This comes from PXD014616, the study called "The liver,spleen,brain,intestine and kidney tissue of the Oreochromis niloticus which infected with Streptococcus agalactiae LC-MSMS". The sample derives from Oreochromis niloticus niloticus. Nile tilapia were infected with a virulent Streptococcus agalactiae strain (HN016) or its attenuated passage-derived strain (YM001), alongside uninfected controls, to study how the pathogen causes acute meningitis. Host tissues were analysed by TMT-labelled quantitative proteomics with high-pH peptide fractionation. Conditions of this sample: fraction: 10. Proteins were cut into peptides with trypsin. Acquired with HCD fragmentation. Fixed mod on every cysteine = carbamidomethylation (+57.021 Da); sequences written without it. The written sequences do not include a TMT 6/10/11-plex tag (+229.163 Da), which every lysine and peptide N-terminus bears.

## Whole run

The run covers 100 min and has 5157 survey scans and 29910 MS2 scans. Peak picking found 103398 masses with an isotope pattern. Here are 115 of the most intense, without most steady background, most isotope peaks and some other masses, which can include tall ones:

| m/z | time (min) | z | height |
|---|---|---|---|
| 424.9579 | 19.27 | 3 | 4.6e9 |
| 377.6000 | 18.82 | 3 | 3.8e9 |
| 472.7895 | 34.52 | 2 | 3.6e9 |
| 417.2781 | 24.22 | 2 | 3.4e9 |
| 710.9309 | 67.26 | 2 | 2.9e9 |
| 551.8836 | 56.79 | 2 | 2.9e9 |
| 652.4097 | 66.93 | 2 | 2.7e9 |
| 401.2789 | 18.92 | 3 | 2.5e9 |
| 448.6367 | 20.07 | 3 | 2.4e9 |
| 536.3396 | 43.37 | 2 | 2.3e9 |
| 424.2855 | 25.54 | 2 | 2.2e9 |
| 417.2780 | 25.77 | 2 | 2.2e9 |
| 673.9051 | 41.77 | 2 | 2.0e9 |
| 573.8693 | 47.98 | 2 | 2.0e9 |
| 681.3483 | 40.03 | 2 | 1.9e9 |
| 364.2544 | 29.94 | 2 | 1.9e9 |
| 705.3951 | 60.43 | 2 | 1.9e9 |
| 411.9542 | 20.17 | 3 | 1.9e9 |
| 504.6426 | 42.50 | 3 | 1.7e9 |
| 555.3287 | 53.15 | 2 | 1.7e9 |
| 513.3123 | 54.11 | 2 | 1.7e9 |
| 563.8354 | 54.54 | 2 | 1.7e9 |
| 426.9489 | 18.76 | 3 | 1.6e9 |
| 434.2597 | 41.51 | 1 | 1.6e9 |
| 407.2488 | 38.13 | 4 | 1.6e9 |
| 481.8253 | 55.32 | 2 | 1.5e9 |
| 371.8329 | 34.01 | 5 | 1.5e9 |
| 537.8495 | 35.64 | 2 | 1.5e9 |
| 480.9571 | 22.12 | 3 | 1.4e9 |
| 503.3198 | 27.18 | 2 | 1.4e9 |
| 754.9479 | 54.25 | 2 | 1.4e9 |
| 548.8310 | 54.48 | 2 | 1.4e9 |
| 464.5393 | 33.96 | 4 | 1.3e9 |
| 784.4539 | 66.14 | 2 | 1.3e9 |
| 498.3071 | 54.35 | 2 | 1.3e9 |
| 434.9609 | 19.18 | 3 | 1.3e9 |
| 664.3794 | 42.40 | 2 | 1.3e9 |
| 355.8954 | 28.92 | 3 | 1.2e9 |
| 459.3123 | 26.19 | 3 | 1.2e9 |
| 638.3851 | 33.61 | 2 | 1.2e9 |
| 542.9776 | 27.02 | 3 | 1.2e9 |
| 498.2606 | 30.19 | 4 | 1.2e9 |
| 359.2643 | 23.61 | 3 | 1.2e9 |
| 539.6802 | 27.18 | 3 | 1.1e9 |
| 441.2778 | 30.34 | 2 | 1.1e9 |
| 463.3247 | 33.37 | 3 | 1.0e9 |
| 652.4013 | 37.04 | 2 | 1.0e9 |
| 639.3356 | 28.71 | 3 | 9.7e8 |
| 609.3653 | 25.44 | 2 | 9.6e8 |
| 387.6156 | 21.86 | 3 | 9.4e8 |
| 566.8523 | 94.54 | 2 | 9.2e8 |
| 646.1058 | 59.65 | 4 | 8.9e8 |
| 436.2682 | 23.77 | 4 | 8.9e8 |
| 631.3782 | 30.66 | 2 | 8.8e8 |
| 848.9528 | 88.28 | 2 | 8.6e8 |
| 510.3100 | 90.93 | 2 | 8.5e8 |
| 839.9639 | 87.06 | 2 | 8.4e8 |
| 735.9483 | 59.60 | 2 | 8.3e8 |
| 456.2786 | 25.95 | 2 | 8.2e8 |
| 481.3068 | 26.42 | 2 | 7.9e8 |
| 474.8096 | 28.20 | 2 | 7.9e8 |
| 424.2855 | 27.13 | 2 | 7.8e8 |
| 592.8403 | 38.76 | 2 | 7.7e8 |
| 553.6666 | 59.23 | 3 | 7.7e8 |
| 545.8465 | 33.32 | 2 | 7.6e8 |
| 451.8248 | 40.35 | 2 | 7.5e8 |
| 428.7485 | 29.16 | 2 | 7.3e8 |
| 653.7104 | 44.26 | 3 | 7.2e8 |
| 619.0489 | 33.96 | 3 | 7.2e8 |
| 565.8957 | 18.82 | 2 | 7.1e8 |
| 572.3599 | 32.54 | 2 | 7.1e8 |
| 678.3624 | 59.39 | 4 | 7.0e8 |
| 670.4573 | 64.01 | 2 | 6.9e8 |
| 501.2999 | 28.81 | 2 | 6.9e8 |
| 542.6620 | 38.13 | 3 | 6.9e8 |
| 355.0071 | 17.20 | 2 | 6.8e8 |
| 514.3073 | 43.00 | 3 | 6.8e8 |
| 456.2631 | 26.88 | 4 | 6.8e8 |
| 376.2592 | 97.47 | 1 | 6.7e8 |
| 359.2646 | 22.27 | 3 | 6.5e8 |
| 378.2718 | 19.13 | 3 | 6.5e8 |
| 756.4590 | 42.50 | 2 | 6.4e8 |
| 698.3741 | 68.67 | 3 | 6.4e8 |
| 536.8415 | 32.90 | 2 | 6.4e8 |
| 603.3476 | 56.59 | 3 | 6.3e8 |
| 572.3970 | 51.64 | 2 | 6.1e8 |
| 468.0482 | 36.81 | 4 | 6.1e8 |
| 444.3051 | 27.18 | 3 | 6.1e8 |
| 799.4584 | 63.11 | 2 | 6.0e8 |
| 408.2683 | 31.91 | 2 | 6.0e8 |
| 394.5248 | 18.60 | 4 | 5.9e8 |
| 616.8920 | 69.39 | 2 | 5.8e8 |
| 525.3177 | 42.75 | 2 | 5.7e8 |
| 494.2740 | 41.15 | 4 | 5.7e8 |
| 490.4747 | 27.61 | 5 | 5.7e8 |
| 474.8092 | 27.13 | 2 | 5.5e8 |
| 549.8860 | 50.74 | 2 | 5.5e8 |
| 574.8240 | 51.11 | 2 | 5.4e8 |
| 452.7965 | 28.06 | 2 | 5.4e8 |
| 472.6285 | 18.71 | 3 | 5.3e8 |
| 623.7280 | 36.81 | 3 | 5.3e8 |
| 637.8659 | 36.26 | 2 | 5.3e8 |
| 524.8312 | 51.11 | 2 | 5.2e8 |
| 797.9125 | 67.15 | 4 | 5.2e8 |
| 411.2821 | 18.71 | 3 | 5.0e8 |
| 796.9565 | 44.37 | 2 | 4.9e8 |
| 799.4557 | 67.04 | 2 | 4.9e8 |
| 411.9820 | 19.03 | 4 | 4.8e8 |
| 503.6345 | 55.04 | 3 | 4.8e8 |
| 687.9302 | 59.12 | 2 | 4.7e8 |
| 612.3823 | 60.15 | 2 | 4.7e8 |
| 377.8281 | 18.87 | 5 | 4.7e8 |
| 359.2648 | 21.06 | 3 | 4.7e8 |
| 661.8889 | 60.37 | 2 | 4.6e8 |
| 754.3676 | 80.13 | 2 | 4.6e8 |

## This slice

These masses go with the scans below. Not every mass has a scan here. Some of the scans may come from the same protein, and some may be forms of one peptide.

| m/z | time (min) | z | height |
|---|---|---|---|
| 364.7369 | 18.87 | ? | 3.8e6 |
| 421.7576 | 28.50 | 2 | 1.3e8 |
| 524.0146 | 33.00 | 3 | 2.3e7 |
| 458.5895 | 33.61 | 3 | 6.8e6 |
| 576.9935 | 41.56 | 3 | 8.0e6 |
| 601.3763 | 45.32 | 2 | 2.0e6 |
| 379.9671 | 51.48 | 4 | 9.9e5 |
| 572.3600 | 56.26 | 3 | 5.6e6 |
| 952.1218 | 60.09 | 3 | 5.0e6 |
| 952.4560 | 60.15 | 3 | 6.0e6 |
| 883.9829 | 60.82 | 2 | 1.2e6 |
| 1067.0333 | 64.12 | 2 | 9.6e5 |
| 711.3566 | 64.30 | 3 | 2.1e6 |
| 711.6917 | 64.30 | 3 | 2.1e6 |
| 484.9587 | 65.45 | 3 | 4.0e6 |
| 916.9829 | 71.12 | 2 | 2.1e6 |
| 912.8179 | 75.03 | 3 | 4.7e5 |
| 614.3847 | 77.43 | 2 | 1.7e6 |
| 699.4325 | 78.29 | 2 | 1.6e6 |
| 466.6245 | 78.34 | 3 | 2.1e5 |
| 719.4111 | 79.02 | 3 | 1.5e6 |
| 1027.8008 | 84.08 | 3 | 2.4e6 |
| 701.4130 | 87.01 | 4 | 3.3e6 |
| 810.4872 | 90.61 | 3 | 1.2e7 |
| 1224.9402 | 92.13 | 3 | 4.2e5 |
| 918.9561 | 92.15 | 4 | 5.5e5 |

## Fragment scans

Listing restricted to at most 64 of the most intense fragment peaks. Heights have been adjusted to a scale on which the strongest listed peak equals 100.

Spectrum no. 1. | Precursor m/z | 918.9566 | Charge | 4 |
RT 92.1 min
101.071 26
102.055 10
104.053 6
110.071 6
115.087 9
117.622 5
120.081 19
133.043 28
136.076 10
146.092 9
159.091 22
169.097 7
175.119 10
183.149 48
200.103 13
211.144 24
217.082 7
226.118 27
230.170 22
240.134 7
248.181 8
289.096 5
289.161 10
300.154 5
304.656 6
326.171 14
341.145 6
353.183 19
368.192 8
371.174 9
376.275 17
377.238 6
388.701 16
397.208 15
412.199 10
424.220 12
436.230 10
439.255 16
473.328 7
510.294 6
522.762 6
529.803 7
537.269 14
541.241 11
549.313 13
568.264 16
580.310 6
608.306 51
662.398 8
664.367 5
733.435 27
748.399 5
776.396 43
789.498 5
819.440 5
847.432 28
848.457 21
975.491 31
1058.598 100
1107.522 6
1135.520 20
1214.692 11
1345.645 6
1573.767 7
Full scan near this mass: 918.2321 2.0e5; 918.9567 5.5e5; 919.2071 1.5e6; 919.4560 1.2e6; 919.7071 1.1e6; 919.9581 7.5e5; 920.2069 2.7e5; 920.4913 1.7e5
Candidates, best first:
#1 FCAPAAQCPIIDPQWESEEGVPIDAIIFGGR, 0.99
Ion assignments:
1058.598  y10
608.306  b3
183.149  internal PI-CO
776.396  b5
975.491  b7
847.432  b6
133.043  immonium C(cam)
226.118  internal PQ
733.435  y7
101.071  immonium Q
211.144  internal PI
230.170  tag ion
159.091  immonium W
848.457  y8
1135.520  b8
120.081  immonium F
439.255  internal PIID
397.208  internal PIDA
326.171  internal IDP
537.269  b2
200.103  internal AQ
549.313  y5
1214.692  y12
541.241  internal PQWE
412.199  internal PQW
436.230  y4
289.161  y3
175.119  y1
102.055  immonium E
371.174  internal CPI
662.398  y6
368.192  internal PAAQ
217.082  internal ES
240.134  internal APA
529.803  y10(2+)
169.097  internal AP
1573.767  b12
1107.522  a8
580.310  a3
377.238  b1
510.294  internal PIDAI
341.145  internal DPQ
289.096  internal QC
819.440  a6
748.399  a5
664.367  internal PIIDPQ
300.154  internal IDA

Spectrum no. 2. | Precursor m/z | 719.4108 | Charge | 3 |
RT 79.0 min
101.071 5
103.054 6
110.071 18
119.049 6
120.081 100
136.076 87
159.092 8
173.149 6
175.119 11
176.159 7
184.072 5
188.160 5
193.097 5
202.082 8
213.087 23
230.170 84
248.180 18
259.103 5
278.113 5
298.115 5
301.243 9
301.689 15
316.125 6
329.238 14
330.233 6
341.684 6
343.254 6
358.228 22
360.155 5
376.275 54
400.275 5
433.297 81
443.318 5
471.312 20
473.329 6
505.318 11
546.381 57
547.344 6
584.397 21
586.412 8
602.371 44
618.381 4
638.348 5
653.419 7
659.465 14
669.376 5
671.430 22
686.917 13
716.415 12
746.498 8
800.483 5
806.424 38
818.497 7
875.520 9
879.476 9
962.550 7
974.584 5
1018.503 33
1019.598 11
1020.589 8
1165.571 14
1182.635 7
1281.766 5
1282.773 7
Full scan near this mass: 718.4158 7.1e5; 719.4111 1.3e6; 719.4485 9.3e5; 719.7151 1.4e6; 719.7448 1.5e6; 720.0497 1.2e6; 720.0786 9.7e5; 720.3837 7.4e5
Candidates, best first:
#1 QILSFGSGYGGNSLLGK, 0.75
#2 QIISFGSGYGGNSLLGK, 0.25
Ion assignments (best match):
120.081  immonium F
136.076  immonium Y
230.170  tag ion
433.297  y2
546.381  y3
376.275  y1
671.430  b4
358.228  b1
584.397  b3
471.312  b2
659.465  y4
875.520  b6
746.498  y5
202.082  internal NS
818.497  b5
962.550  b7
653.419  b4-H2O
1182.635  b9
330.233  y4(2+)
316.125  internal GGNS
278.113  internal GYG
101.071  immonium Q
800.483  b5-H2O
184.072  internal NS-H2O
974.584  y8
443.318  a2
259.103  internal GNS

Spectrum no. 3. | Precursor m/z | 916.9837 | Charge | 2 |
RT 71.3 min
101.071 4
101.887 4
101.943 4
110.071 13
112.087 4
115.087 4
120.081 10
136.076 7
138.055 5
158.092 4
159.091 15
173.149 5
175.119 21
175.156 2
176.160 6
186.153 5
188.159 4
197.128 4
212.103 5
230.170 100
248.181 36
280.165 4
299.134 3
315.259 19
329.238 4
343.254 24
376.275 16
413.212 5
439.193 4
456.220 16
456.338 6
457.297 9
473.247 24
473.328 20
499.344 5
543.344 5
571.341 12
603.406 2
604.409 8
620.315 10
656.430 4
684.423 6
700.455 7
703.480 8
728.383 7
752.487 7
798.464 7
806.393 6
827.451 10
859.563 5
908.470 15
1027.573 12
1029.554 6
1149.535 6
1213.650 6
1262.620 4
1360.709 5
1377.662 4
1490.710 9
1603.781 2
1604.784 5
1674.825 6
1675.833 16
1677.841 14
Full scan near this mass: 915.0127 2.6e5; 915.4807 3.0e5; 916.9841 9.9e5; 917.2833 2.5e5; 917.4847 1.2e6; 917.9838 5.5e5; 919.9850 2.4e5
Candidates, best first:
#1 LNNLNTQWFPGGSR, 0.99
Ion assignments:
230.170  tag ion
473.247  y5
343.254  b1
175.119  y1
315.259  a1
456.220  y5-NH3
908.470  precursor-NH3(2+)
159.091  immonium W
1027.573  b7
571.341  b3
120.081  immonium F
620.315  y6
1490.710  y13
457.297  b2
798.464  b5
684.423  b4
1213.650  b8
1149.535  y10
806.393  y7
1360.709  b9
543.344  a3
212.103  internal PGG
101.071  immonium Q
656.430  a4
158.092  y1-NH3
1262.620  y11
112.087  immonium R-NH3
299.134  internal PGGS

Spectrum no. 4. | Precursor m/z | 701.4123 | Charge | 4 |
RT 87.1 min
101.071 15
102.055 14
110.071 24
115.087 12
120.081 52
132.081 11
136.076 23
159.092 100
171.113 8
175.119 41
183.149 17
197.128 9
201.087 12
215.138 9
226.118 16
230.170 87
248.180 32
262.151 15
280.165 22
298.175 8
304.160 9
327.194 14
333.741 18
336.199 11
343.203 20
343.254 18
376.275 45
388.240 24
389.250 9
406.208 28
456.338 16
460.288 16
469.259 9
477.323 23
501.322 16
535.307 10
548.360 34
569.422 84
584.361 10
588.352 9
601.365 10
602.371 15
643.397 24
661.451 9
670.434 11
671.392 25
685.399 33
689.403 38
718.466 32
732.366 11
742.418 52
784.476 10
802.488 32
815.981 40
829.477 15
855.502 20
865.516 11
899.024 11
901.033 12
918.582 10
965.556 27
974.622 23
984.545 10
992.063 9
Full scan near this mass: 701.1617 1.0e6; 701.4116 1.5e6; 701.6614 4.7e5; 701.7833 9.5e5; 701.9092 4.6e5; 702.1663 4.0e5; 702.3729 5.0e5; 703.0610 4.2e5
Candidates, best first: no confident match

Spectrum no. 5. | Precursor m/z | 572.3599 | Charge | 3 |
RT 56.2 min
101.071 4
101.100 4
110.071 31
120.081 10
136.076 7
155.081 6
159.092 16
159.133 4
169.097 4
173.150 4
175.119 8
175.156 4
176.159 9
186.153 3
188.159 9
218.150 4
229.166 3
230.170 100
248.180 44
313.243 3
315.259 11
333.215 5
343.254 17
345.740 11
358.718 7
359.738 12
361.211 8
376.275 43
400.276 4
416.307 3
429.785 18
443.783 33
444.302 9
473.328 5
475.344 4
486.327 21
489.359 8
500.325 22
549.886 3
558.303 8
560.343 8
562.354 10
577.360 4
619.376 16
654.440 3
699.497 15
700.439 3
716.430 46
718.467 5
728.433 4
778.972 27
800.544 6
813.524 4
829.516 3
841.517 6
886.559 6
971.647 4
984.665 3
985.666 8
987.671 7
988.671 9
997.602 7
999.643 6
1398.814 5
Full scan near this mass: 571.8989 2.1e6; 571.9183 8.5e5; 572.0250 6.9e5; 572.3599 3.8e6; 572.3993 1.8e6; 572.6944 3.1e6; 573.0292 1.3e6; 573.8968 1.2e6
Candidates, best first:
#1 MKPALPGWK, 0.99
Ion assignments:
230.170  tag ion
716.430  y4
376.275  y1
443.783  b4(2+)
500.325  b5(2+)
159.092  immonium W
619.376  y3
359.738  b2(2+)
562.354  y2
361.211  b1
997.602  y7
358.718  y4(2+)
886.559  b4
999.643  b5
333.215  a1
718.467  b2
971.647  a5
577.360  b7(2+)
829.516  y5

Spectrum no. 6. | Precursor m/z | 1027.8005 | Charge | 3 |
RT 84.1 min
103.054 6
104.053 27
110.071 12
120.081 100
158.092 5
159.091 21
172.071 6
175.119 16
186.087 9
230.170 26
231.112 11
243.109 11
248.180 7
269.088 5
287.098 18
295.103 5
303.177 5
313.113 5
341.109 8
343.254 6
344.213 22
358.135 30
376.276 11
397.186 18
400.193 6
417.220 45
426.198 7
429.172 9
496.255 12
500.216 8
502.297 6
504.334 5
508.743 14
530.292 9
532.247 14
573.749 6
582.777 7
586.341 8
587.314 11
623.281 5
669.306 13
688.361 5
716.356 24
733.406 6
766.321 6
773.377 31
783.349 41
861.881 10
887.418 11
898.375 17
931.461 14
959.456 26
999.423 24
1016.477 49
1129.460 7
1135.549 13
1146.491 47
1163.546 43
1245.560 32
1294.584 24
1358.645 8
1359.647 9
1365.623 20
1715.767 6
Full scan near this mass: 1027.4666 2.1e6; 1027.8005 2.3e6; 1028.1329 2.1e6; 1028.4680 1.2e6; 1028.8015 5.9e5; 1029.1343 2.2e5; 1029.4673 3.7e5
Candidates, best first:
#1 NWGEGWGFM[+15.9949]ANGNAVVFTDNHDNQR, 0.99
Ion assignments:
120.081  immonium F
1016.477  b7
1146.491  y9
417.220  y3
1163.546  b8
783.349  y6
1245.560  y10
773.377  b5
358.135  internal DNQ
104.053  immonium M
230.170  tag ion
959.456  b6
999.423  y8
716.356  b4
344.213  b1
159.091  immonium W
898.375  y7
175.119  y1
931.461  a6
532.247  y4
669.306  y5
1135.549  a8
110.071  immonium H
243.109  internal NQ
587.314  b3
530.292  b2
186.087  internal AN
500.216  y8(2+)
1129.460  y9-NH3
573.749  y9(2+)
502.297  a2
172.071  internal NG
400.193  y3-NH3
766.321  y6-NH3
623.281  y10(2+)
158.092  y1-NH3
688.361  a4
303.177  y2

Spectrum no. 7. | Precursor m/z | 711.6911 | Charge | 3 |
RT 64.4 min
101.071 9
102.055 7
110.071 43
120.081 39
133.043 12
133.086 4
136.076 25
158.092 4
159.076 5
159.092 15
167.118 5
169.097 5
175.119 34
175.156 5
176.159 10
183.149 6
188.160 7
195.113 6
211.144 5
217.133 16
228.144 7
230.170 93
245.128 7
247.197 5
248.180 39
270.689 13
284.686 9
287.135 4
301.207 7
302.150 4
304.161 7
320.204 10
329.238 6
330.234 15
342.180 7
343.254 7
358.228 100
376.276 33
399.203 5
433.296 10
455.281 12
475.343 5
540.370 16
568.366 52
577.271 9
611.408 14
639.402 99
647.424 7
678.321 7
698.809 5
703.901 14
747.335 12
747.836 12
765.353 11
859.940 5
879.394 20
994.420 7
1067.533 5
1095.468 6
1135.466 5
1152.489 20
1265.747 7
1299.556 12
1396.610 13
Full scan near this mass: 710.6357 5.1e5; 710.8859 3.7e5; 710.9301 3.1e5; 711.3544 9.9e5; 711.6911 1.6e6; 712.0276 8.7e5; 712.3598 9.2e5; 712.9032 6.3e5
Candidates, best first:
#1 QPLAPPFGTDNSTSWER isolated at M+1, 0.99
Ion assignments:
358.228  b1
639.402  b4
230.170  tag ion
568.366  b3
120.081  immonium F
175.119  y1
879.394  y7
1152.489  y10
217.133  internal PF-CO
540.370  a3
330.234  a1
159.092  immonium W
611.408  a4
1396.610  y12
747.836  y13(2+) 13C
455.281  b2
747.335  y13(2+)
1299.556  y11
765.353  y6
577.271  y4
101.071  immonium Q
245.128  internal PF
994.420  y8
342.180  internal PPF
678.321  y5
304.161  y2
102.055  immonium E
183.149  internal PL-CO
195.113  internal PP
1095.468  y9
159.076  internal GT
399.203  internal PPFG
211.144  internal PL
1135.466  y10-NH3
167.118  internal PP-CO
698.809  y12(2+)
169.097  internal AP
302.150  internal PFG
287.135  y2-NH3
158.092  y1-NH3

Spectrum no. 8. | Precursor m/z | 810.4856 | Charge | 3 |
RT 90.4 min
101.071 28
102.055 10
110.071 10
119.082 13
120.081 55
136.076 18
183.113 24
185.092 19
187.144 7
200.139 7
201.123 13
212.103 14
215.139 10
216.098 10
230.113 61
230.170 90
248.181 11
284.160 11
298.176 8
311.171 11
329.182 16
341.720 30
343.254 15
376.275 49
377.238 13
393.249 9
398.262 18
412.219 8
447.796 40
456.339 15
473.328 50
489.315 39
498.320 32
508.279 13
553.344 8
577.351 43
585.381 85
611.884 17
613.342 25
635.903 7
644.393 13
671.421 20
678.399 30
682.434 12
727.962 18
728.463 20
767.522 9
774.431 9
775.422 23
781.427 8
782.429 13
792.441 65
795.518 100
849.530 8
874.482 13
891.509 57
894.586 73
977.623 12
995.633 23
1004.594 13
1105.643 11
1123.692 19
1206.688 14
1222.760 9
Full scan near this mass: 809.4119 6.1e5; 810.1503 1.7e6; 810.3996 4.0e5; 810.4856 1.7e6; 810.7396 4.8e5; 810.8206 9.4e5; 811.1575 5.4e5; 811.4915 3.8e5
Candidates, best first: unidentified

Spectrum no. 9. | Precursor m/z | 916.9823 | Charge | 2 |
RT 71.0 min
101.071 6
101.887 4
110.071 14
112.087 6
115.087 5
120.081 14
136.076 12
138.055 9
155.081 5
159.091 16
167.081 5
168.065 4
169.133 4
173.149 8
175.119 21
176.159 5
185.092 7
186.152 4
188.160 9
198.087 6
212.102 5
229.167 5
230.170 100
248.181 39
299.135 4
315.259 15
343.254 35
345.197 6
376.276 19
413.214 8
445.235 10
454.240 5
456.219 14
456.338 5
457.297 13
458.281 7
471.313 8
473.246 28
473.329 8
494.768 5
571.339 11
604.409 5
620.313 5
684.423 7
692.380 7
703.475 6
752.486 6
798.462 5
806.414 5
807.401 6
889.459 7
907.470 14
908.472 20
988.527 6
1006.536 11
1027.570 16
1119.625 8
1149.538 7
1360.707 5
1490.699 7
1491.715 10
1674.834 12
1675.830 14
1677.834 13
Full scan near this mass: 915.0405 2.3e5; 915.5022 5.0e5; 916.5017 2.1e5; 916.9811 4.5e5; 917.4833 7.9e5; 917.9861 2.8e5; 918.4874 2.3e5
The same precursor as scan 3 and at about the same time. Shared peaks include that scan's b5, b7, b9, y1, y5, y6, y10 and y13.
Candidates, best first:
#1 LNNLNTQWFPGGSR, 0.99
Ion assignments:
230.170  tag ion
343.254  b1
473.246  y5
175.119  y1
908.472  precursor-NH3(2+)
159.091  immonium W
1027.570  b7
315.259  a1
456.219  y5-NH3
120.081  immonium F
457.297  b2
571.339  b3
1491.715  y13 13C
684.423  b4
1149.538  y10
1490.699  y13
101.071  immonium Q
112.087  immonium R-NH3
798.462  b5
1360.707  b9
620.313  y6
212.102  internal PGG
299.135  internal PGGS

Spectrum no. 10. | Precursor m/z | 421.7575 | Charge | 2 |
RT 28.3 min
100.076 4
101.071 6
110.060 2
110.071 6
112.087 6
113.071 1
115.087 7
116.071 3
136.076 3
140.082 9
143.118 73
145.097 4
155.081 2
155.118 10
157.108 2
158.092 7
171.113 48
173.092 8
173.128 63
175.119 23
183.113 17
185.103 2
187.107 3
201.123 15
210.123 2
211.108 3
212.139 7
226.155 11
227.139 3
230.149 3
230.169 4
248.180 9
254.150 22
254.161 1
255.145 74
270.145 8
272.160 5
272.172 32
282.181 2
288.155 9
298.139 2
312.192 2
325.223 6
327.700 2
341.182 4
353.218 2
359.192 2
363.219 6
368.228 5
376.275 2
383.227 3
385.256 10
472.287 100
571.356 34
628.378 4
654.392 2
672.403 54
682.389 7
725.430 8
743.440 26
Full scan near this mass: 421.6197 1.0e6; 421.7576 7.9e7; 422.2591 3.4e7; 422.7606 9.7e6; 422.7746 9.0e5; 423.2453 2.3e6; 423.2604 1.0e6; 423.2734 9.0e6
Candidates, best first: not identified

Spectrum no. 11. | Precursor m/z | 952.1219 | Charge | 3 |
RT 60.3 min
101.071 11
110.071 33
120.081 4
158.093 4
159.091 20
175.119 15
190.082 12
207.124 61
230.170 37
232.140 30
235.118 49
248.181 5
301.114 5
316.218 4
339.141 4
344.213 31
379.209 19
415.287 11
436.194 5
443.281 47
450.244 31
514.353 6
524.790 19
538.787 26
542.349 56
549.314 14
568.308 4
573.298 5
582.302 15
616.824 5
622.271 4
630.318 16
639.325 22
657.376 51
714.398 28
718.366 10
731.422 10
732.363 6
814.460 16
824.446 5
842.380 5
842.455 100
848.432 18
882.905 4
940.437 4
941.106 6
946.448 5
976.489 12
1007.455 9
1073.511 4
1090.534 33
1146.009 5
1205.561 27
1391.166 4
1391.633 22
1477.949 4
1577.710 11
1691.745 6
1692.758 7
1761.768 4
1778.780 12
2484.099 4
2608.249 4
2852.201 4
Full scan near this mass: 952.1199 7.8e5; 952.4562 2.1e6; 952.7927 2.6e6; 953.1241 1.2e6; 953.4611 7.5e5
Candidates, best first:
#1 NVVN[+0.9840]GQPHSNWWDNQGNQVAFGR, 0.99
Ion assignments:
842.455  b6
207.124  internal PH-CO
542.349  b3
657.376  b4
235.118  internal PH
443.281  b2
230.170  tag ion
1090.534  y10
110.071  immonium H
450.244  y4
344.213  b1
232.140  y2
714.398  b5
1205.561  y11
538.787  b8(2+)
1391.633  y12
639.325  b10(2+)
159.091  immonium W
379.209  y3
848.432  y8
630.318  b10-H2O(2+)
814.460  a6
582.302  b9(2+)
175.119  y1
549.314  y5
1778.780  y15
976.489  y9
1577.710  y13
415.287  a2
101.071  immonium Q
732.363  b11(2+)
514.353  a3
573.298  b9-H2O(2+)
301.114  internal N[+0.9840]GQ
824.446  b6-H2O
946.448  precursor-NH3(3+)
436.194  internal PHSN
316.218  a1
120.081  immonium F
158.093  y1-NH3
622.271  internal PHSNW
1073.511  y10-NH3
1761.768  y15-NH3
339.141  internal HSN

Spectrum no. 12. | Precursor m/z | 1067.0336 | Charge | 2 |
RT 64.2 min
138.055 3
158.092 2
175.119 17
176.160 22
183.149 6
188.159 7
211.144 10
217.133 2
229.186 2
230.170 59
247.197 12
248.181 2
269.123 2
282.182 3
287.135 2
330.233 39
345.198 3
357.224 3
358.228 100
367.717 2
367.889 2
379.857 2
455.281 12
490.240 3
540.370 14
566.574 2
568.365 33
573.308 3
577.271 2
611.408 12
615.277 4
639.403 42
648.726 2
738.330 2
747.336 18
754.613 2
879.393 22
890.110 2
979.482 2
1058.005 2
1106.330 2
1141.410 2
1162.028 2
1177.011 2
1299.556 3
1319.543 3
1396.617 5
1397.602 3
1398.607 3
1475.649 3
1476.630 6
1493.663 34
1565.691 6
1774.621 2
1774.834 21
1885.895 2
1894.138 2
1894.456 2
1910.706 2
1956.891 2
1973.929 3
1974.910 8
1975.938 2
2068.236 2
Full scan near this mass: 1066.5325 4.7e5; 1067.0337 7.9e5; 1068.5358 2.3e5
Candidates, best first:
#1 QPLAPPFGTDNSTSWER isolated at M+1, 0.99
Ion assignments:
358.228  b1
230.170  tag ion
639.403  b4
330.233  a1
1493.663  y13
568.365  b3
879.393  y7
1774.834  y16
747.336  y13(2+)
175.119  y1
540.370  a3
455.281  b2
611.408  a4
211.144  internal PL
183.149  internal PL-CO
1476.630  y13-NH3
1396.617  y12
615.277  internal PPFGTD
490.240  y3
1299.556  y11
1475.649  y13-H2O
282.182  internal PLA
158.092  y1-NH3
577.271  y4
738.330  y13-H2O(2+)
287.135  y2-NH3

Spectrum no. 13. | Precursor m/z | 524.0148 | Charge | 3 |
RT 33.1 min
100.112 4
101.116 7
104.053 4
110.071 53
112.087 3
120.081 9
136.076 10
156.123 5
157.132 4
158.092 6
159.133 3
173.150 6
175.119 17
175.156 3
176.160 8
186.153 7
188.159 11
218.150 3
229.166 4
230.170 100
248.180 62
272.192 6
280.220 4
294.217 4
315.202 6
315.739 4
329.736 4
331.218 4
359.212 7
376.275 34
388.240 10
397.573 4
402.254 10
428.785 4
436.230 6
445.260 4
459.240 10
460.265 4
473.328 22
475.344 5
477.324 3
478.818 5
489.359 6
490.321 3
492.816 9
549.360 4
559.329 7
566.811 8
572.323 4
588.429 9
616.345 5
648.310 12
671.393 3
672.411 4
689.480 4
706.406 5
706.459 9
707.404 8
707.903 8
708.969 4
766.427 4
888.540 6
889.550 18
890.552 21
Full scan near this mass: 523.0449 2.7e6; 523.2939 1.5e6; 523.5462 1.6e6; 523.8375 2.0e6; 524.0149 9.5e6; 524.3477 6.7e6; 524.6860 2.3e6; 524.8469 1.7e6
Candidates, best first:
#1 KAPTQLPK, 0.90
Ion assignments:
230.170  tag ion
376.275  y1
473.328  y2
492.816  b5(2+)
549.360  b6(2+)
329.736  b2(2+)
294.217  b1(2+)
428.785  b4(2+)

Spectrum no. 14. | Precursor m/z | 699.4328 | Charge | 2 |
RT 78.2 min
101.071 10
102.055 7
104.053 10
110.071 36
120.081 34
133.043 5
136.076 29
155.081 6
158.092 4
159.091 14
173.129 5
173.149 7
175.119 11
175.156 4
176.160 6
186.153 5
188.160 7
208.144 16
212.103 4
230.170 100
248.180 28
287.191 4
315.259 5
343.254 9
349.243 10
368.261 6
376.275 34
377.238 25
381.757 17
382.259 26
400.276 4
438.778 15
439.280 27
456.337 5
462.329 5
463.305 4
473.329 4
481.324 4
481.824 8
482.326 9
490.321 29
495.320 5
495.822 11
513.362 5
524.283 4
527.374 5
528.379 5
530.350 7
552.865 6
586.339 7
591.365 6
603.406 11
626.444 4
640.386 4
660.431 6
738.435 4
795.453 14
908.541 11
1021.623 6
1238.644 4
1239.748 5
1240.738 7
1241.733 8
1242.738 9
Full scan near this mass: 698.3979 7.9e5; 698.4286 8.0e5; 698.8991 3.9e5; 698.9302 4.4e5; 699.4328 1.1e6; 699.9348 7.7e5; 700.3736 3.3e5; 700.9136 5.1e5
Candidates, best first:
#1 FLLGFTNK, 0.99
Ion assignments:
230.170  tag ion
120.081  immonium F
376.275  y1
490.321  b2
377.238  b1
795.453  y5
603.406  b3
908.541  b6
349.243  a1
591.365  y3
1021.623  y7
660.431  b4
462.329  a2
738.435  y4

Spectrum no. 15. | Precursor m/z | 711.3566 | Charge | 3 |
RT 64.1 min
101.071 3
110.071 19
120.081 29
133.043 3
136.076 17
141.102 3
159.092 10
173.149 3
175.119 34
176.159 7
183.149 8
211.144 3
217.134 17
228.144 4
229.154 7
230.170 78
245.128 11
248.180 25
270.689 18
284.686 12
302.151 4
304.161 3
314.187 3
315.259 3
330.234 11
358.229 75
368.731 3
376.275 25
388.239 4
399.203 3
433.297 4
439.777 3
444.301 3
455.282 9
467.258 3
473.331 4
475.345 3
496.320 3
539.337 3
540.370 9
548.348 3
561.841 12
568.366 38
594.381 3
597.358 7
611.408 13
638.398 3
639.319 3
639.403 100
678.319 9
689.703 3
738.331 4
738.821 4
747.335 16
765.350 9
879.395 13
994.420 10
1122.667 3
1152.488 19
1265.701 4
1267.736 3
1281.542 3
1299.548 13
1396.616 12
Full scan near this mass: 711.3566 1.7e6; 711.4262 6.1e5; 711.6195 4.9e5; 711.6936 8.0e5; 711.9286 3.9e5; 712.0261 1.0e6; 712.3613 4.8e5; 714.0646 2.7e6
Candidates, best first:
#1 QPLAPPFGTDNSTSWER, 0.99
Ion assignments:
639.403  b4
230.170  tag ion
358.229  b1
568.366  b3
175.119  y1
120.081  immonium F
1152.488  y10
217.134  internal PF-CO
747.335  y13(2+)
879.395  y7
611.408  a4
1299.548  y11
1396.616  y12
245.128  internal PF
330.234  a1
159.092  immonium W
994.420  y8
678.319  y5
455.282  b2
765.350  y6
540.370  a3
183.149  internal PL-CO
738.821  y13-NH3(2+)
738.331  y13-H2O(2+)
302.151  internal PFG
101.071  immonium Q
304.161  y2
211.144  internal PL
399.203  internal PPFG
1281.542  y11-H2O

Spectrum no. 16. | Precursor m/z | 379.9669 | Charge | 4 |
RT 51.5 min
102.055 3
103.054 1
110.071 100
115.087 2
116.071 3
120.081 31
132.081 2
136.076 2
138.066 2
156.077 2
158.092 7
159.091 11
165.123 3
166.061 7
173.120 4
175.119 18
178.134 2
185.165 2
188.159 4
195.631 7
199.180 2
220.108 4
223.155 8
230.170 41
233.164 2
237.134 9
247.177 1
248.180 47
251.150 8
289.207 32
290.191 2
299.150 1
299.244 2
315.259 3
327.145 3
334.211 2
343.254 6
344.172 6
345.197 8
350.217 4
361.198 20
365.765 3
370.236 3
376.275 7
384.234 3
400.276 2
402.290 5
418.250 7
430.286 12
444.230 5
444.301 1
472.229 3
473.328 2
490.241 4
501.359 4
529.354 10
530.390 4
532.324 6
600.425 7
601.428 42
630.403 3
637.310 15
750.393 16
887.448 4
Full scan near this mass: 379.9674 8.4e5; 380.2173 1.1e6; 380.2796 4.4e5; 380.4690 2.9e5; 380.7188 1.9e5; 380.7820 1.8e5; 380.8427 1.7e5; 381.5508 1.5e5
Candidates, best first:
#1 TSIVHLFEWR, 0.99
Ion assignments:
110.071  immonium H
230.170  tag ion
120.081  immonium F
361.198  y2
175.119  y1
750.393  y5
637.310  y4
159.091  immonium W
237.134  internal VH
251.150  internal HL
223.155  internal HL-CO
158.092  y1-NH3
418.250  b2
344.172  y2-NH3
444.230  y6(2+)
887.448  y6
350.217  internal IVH
490.241  y3
472.229  y3-H2O
384.234  b5(2+)
102.055  immonium E
630.403  b4

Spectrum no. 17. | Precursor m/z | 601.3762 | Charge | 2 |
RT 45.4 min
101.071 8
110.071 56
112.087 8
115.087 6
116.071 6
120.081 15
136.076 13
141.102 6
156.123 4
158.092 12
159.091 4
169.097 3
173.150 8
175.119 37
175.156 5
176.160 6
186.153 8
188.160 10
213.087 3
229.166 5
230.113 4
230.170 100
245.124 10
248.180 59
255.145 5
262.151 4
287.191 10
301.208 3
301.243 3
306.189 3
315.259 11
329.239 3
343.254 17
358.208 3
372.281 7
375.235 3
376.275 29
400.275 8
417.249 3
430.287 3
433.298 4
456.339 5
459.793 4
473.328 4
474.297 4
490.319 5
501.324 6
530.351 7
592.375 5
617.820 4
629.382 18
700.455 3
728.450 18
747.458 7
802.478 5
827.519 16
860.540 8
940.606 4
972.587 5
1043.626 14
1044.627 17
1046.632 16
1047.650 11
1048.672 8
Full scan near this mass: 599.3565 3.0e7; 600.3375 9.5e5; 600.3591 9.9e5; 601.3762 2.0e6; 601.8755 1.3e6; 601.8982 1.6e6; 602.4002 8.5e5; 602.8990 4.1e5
Candidates, best first:
#1 GITQVVISR, 0.99
Ion assignments:
230.170  tag ion
175.119  y1
728.450  b5
629.382  b4
827.519  b6
158.092  y1-NH3
287.191  b1
245.124  y2-NH3
112.087  immonium R-NH3
400.275  b2
101.071  immonium Q
372.281  a2
501.324  b3
592.375  precursor-H2O(2+)
802.478  y7
473.328  a3
262.151  y2
940.606  b7
375.235  y3
700.455  a5
358.208  y3-NH3

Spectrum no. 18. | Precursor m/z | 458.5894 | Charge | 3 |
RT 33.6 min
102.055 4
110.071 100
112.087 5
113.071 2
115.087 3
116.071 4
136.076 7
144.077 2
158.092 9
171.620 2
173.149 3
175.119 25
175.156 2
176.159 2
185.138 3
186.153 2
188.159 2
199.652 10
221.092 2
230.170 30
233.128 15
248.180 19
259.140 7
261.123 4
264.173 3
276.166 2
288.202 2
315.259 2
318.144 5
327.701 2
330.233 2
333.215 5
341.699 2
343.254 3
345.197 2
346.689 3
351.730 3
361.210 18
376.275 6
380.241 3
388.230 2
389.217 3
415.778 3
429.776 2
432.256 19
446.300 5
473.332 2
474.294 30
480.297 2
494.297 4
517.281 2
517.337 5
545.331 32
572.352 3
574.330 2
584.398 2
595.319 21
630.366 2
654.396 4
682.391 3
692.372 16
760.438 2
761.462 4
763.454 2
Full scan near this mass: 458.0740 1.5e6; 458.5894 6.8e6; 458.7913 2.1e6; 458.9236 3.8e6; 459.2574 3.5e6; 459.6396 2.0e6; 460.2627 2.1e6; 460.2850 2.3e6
Candidates, best first:
#1 MLAHPYGVTR, 0.99
Ion assignments:
110.071  immonium H
545.331  b3
474.294  b2
230.170  tag ion
175.119  y1
595.319  y5
432.256  y4
361.210  b1
692.372  y6
233.128  internal PY-CO
158.092  y1-NH3
136.076  immonium Y
259.140  y2-NH3
318.144  internal PYG
517.337  a3
112.087  immonium R-NH3
333.215  a1
446.300  a2
654.396  a4
261.123  internal PY
682.391  b4
346.689  y6(2+)
221.092  internal YG
341.699  b4(2+)
276.166  y2

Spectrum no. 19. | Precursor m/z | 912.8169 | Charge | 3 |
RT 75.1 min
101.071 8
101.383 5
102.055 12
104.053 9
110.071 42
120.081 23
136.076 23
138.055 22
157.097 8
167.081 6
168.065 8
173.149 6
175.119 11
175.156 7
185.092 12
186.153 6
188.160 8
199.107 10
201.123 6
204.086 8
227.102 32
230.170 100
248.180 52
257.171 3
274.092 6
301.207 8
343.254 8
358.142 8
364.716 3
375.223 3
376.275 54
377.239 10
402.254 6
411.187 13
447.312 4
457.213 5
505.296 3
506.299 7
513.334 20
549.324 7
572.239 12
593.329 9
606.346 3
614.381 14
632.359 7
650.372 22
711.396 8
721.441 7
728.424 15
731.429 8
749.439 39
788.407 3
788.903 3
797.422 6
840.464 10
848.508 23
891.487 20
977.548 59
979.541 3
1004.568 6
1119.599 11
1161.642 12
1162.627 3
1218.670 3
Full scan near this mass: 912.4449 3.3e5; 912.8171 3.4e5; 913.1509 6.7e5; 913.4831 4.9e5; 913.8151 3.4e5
Candidates, best first: no peptide assigned

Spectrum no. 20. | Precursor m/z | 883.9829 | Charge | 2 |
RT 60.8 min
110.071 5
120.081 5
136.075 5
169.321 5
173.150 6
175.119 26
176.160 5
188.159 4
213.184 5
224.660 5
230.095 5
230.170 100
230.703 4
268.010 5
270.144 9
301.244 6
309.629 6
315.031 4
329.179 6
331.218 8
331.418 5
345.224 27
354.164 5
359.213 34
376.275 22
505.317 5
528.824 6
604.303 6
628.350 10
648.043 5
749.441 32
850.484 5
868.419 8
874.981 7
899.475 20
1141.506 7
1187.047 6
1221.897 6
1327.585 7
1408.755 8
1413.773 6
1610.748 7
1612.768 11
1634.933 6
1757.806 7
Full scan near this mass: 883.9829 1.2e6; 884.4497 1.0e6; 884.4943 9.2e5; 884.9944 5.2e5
Candidates, best first: unidentified

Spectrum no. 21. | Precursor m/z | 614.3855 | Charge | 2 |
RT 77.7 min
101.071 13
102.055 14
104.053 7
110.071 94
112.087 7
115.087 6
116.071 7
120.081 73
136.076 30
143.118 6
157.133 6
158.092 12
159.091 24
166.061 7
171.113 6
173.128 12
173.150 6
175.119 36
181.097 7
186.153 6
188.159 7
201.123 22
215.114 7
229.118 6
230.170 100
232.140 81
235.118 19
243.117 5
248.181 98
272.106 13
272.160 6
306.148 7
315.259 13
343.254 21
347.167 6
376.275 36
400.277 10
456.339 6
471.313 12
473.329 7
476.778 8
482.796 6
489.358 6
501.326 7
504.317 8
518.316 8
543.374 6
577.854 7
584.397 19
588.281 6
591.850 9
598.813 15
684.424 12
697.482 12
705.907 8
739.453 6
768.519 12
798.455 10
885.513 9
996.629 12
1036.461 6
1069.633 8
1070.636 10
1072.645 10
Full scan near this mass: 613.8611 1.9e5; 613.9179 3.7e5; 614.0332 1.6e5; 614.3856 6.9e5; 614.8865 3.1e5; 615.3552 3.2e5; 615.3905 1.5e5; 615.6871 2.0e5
Candidates, best first:
#1 LGALLALN[+0.9840]GR, 0.99
Ion assignments:
230.170  tag ion
232.140  y2
175.119  y1
343.254  b1
584.397  b4
315.259  a1
697.482  b5
996.629  b8
158.092  y1-NH3
471.313  b3
768.519  b6
400.277  b2
885.513  y9
112.087  immonium R-NH3
215.114  y2-NH3
347.167  y3

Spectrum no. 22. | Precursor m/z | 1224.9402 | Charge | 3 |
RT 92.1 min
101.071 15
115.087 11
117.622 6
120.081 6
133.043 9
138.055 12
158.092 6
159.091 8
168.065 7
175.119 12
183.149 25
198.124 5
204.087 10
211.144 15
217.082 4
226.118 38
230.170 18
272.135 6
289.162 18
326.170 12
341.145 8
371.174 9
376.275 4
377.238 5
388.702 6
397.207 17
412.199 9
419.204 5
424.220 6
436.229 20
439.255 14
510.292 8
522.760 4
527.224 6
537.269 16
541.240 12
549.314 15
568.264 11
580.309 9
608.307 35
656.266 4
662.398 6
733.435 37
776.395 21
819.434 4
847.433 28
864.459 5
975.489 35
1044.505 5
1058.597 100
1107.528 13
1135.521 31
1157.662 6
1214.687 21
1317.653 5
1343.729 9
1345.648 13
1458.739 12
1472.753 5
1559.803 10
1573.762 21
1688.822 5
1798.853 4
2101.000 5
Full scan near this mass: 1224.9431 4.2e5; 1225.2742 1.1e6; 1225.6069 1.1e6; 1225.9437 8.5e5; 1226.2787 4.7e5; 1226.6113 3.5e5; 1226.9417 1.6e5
The same neutral mass as scan 1, at another charge and at about the same time. Recurring here: that scan's y1, y3, y4, y5, y6, y7, y10 and y12.
Candidates, best first:
#1 FCAPAAQCPIIDPQWESEEGVPIDAIIFGGR, 0.99
Ion assignments:
1058.597  y10
226.118  internal PQ
733.435  y7
608.307  b3
975.489  b7
1135.521  b8
847.433  b6
183.149  internal PI-CO
1573.762  b12
776.395  b5
1214.687  y12
436.229  y4
230.170  tag ion
289.162  y3
397.207  internal PIDA
537.269  b2
211.144  internal PI
549.314  y5
101.071  immonium Q
439.255  internal PIID
1107.528  a8
1345.648  b10
541.240  internal PQWE
1458.739  b11
326.170  internal IDP
175.119  y1
1559.803  y15
371.174  internal CPI
580.309  a3
1343.729  y13
133.043  immonium C(cam)
412.199  internal PQW
510.292  internal PIDAI
341.145  internal DPQ
159.091  immonium W
120.081  immonium F
158.092  y1-NH3
272.135  y3-NH3
662.398  y6
1157.662  y11
527.224  internal DPQW
1317.653  a10
377.238  b1
419.204  y4-NH3
198.124  internal PQ-CO
819.434  a6
217.082  internal ES

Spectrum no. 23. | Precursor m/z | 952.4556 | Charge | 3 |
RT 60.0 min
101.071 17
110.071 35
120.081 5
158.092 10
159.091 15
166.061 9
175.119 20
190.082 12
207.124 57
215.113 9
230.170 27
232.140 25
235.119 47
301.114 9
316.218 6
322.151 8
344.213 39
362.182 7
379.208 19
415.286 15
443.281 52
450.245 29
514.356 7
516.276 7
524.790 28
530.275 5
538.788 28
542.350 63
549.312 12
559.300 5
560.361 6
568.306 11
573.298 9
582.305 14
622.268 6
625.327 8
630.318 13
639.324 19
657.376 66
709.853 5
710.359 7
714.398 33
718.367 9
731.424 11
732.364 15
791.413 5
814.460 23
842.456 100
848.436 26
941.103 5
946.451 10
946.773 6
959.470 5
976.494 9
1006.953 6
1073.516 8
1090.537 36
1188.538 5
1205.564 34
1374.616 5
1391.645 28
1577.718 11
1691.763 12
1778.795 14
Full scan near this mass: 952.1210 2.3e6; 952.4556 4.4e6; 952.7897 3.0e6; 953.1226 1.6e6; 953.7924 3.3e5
Candidates, best first:
#1 NVVN[+0.9840]GQPHSNWWDNQGNQVAFGR isolated at M+1, 0.90
Ion assignments:
842.456  b6
657.376  b4
542.350  b3
207.124  internal PH-CO
443.281  b2
235.119  internal PH
344.213  b1
1090.537  y10
110.071  immonium H
1205.564  y11
714.398  b5
450.245  y4
1391.645  y12
538.788  b8(2+)
230.170  tag ion
848.436  y8
232.140  y2
814.460  a6
175.119  y1
379.208  y3
639.324  b10(2+)
101.071  immonium Q
732.364  b11(2+)
415.286  a2
159.091  immonium W
582.305  b9(2+)
1778.795  y15
630.318  b10-H2O(2+)
1691.763  y14
549.312  y5
1577.718  y13
158.092  y1-NH3
946.451  precursor-NH3(3+)
301.114  internal N[+0.9840]GQ
976.494  y9
573.298  b9-H2O(2+)
215.113  y2-NH3
1073.516  y10-NH3
322.151  internal PHS
362.182  y3-NH3
514.356  a3
1006.953  y17(2+)
622.268  internal PHSNW
316.218  a1
530.275  b8-NH3(2+)
1374.616  y12-NH3
959.470  y9-NH3
791.413  y7
1188.538  y11-NH3
120.081  immonium F

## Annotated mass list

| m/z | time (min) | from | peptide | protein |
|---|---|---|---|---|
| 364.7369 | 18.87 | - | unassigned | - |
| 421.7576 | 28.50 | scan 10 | unassigned | - |
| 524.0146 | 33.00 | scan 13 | KAPTQLPK | pck2 |
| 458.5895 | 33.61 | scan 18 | MLAHPYGVTR | Alpha-amylase (I3KQD4) |
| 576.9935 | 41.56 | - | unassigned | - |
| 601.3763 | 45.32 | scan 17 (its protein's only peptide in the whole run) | GITQVVISR | SFXN2 (rests on one peptide) |
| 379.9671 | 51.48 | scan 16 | TSIVHLFEWR | Alpha-amylase (I3KQD4) |
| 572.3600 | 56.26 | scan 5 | MKPALPGWK | pck2 |
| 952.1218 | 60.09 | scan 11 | NVVN[+0.9840]GQPHSNWWDNQGNQVAFGR | Alpha-amylase (I3KQD4) |
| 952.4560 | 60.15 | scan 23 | NVVN[+0.9840]GQPHSNWWDNQGNQVAFGR isolated at M+1 | Alpha-amylase (I3KQD4) |
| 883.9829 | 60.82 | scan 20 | unassigned | - |
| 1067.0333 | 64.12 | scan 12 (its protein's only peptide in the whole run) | QPLAPPFGTDNSTSWER isolated at M+1 | lg23h7orf57 (rests on one peptide) |
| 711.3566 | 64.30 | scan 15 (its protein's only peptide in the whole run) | QPLAPPFGTDNSTSWER | lg23h7orf57 (rests on one peptide) |
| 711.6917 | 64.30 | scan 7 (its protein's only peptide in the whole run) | QPLAPPFGTDNSTSWER isolated at M+1 | lg23h7orf57 (rests on one peptide) |
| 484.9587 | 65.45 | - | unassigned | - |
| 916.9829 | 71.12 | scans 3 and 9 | LNNLNTQWFPGGSR | Alpha-amylase (I3KQD4) |
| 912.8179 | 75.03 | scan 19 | unassigned | - |
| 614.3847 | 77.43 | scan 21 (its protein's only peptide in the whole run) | LGALLALN[+0.9840]GR | Zgc:101858 (A0A669CWE1) (rests on one peptide) |
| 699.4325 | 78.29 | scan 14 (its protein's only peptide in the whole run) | FLLGFTNK | SSR1 (rests on one peptide) |
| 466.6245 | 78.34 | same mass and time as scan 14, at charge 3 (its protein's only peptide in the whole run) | FLLGFTNK | SSR1 (rests on one peptide) |
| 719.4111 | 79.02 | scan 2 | QILSFGSGYGGNSLLGK (I or L uncertain) | pck2 |
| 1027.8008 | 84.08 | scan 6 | NWGEGWGFM[+15.9949]ANGNAVVFTDNHDNQR | Alpha-amylase (I3KQD4) |
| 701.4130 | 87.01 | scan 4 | unassigned | - |
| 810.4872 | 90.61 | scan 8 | unassigned | - |
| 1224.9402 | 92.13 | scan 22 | FCAPAAQCPIIDPQWESEEGVPIDAIIFGGR | pck2 |
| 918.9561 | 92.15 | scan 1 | FCAPAAQCPIIDPQWESEEGVPIDAIIFGGR | pck2 |

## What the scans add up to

- Scans 1, 2, 5, 13 and 22: 4 peptides of phosphoenolpyruvate carboxykinase (GTP) (pck2, A0A669B557). These scans cover residues 242-258, 311-319, 420-450 and 518-525 of its 641 residues.
- Scans 3, 6, 9, 11, 16, 18 and 23: 5 peptides of Alpha-amylase (LOC100534494, I3KQD4). These scans cover residues 32-41, 235-248, 300-324, 349-358 and 421-443 of its 518 residues.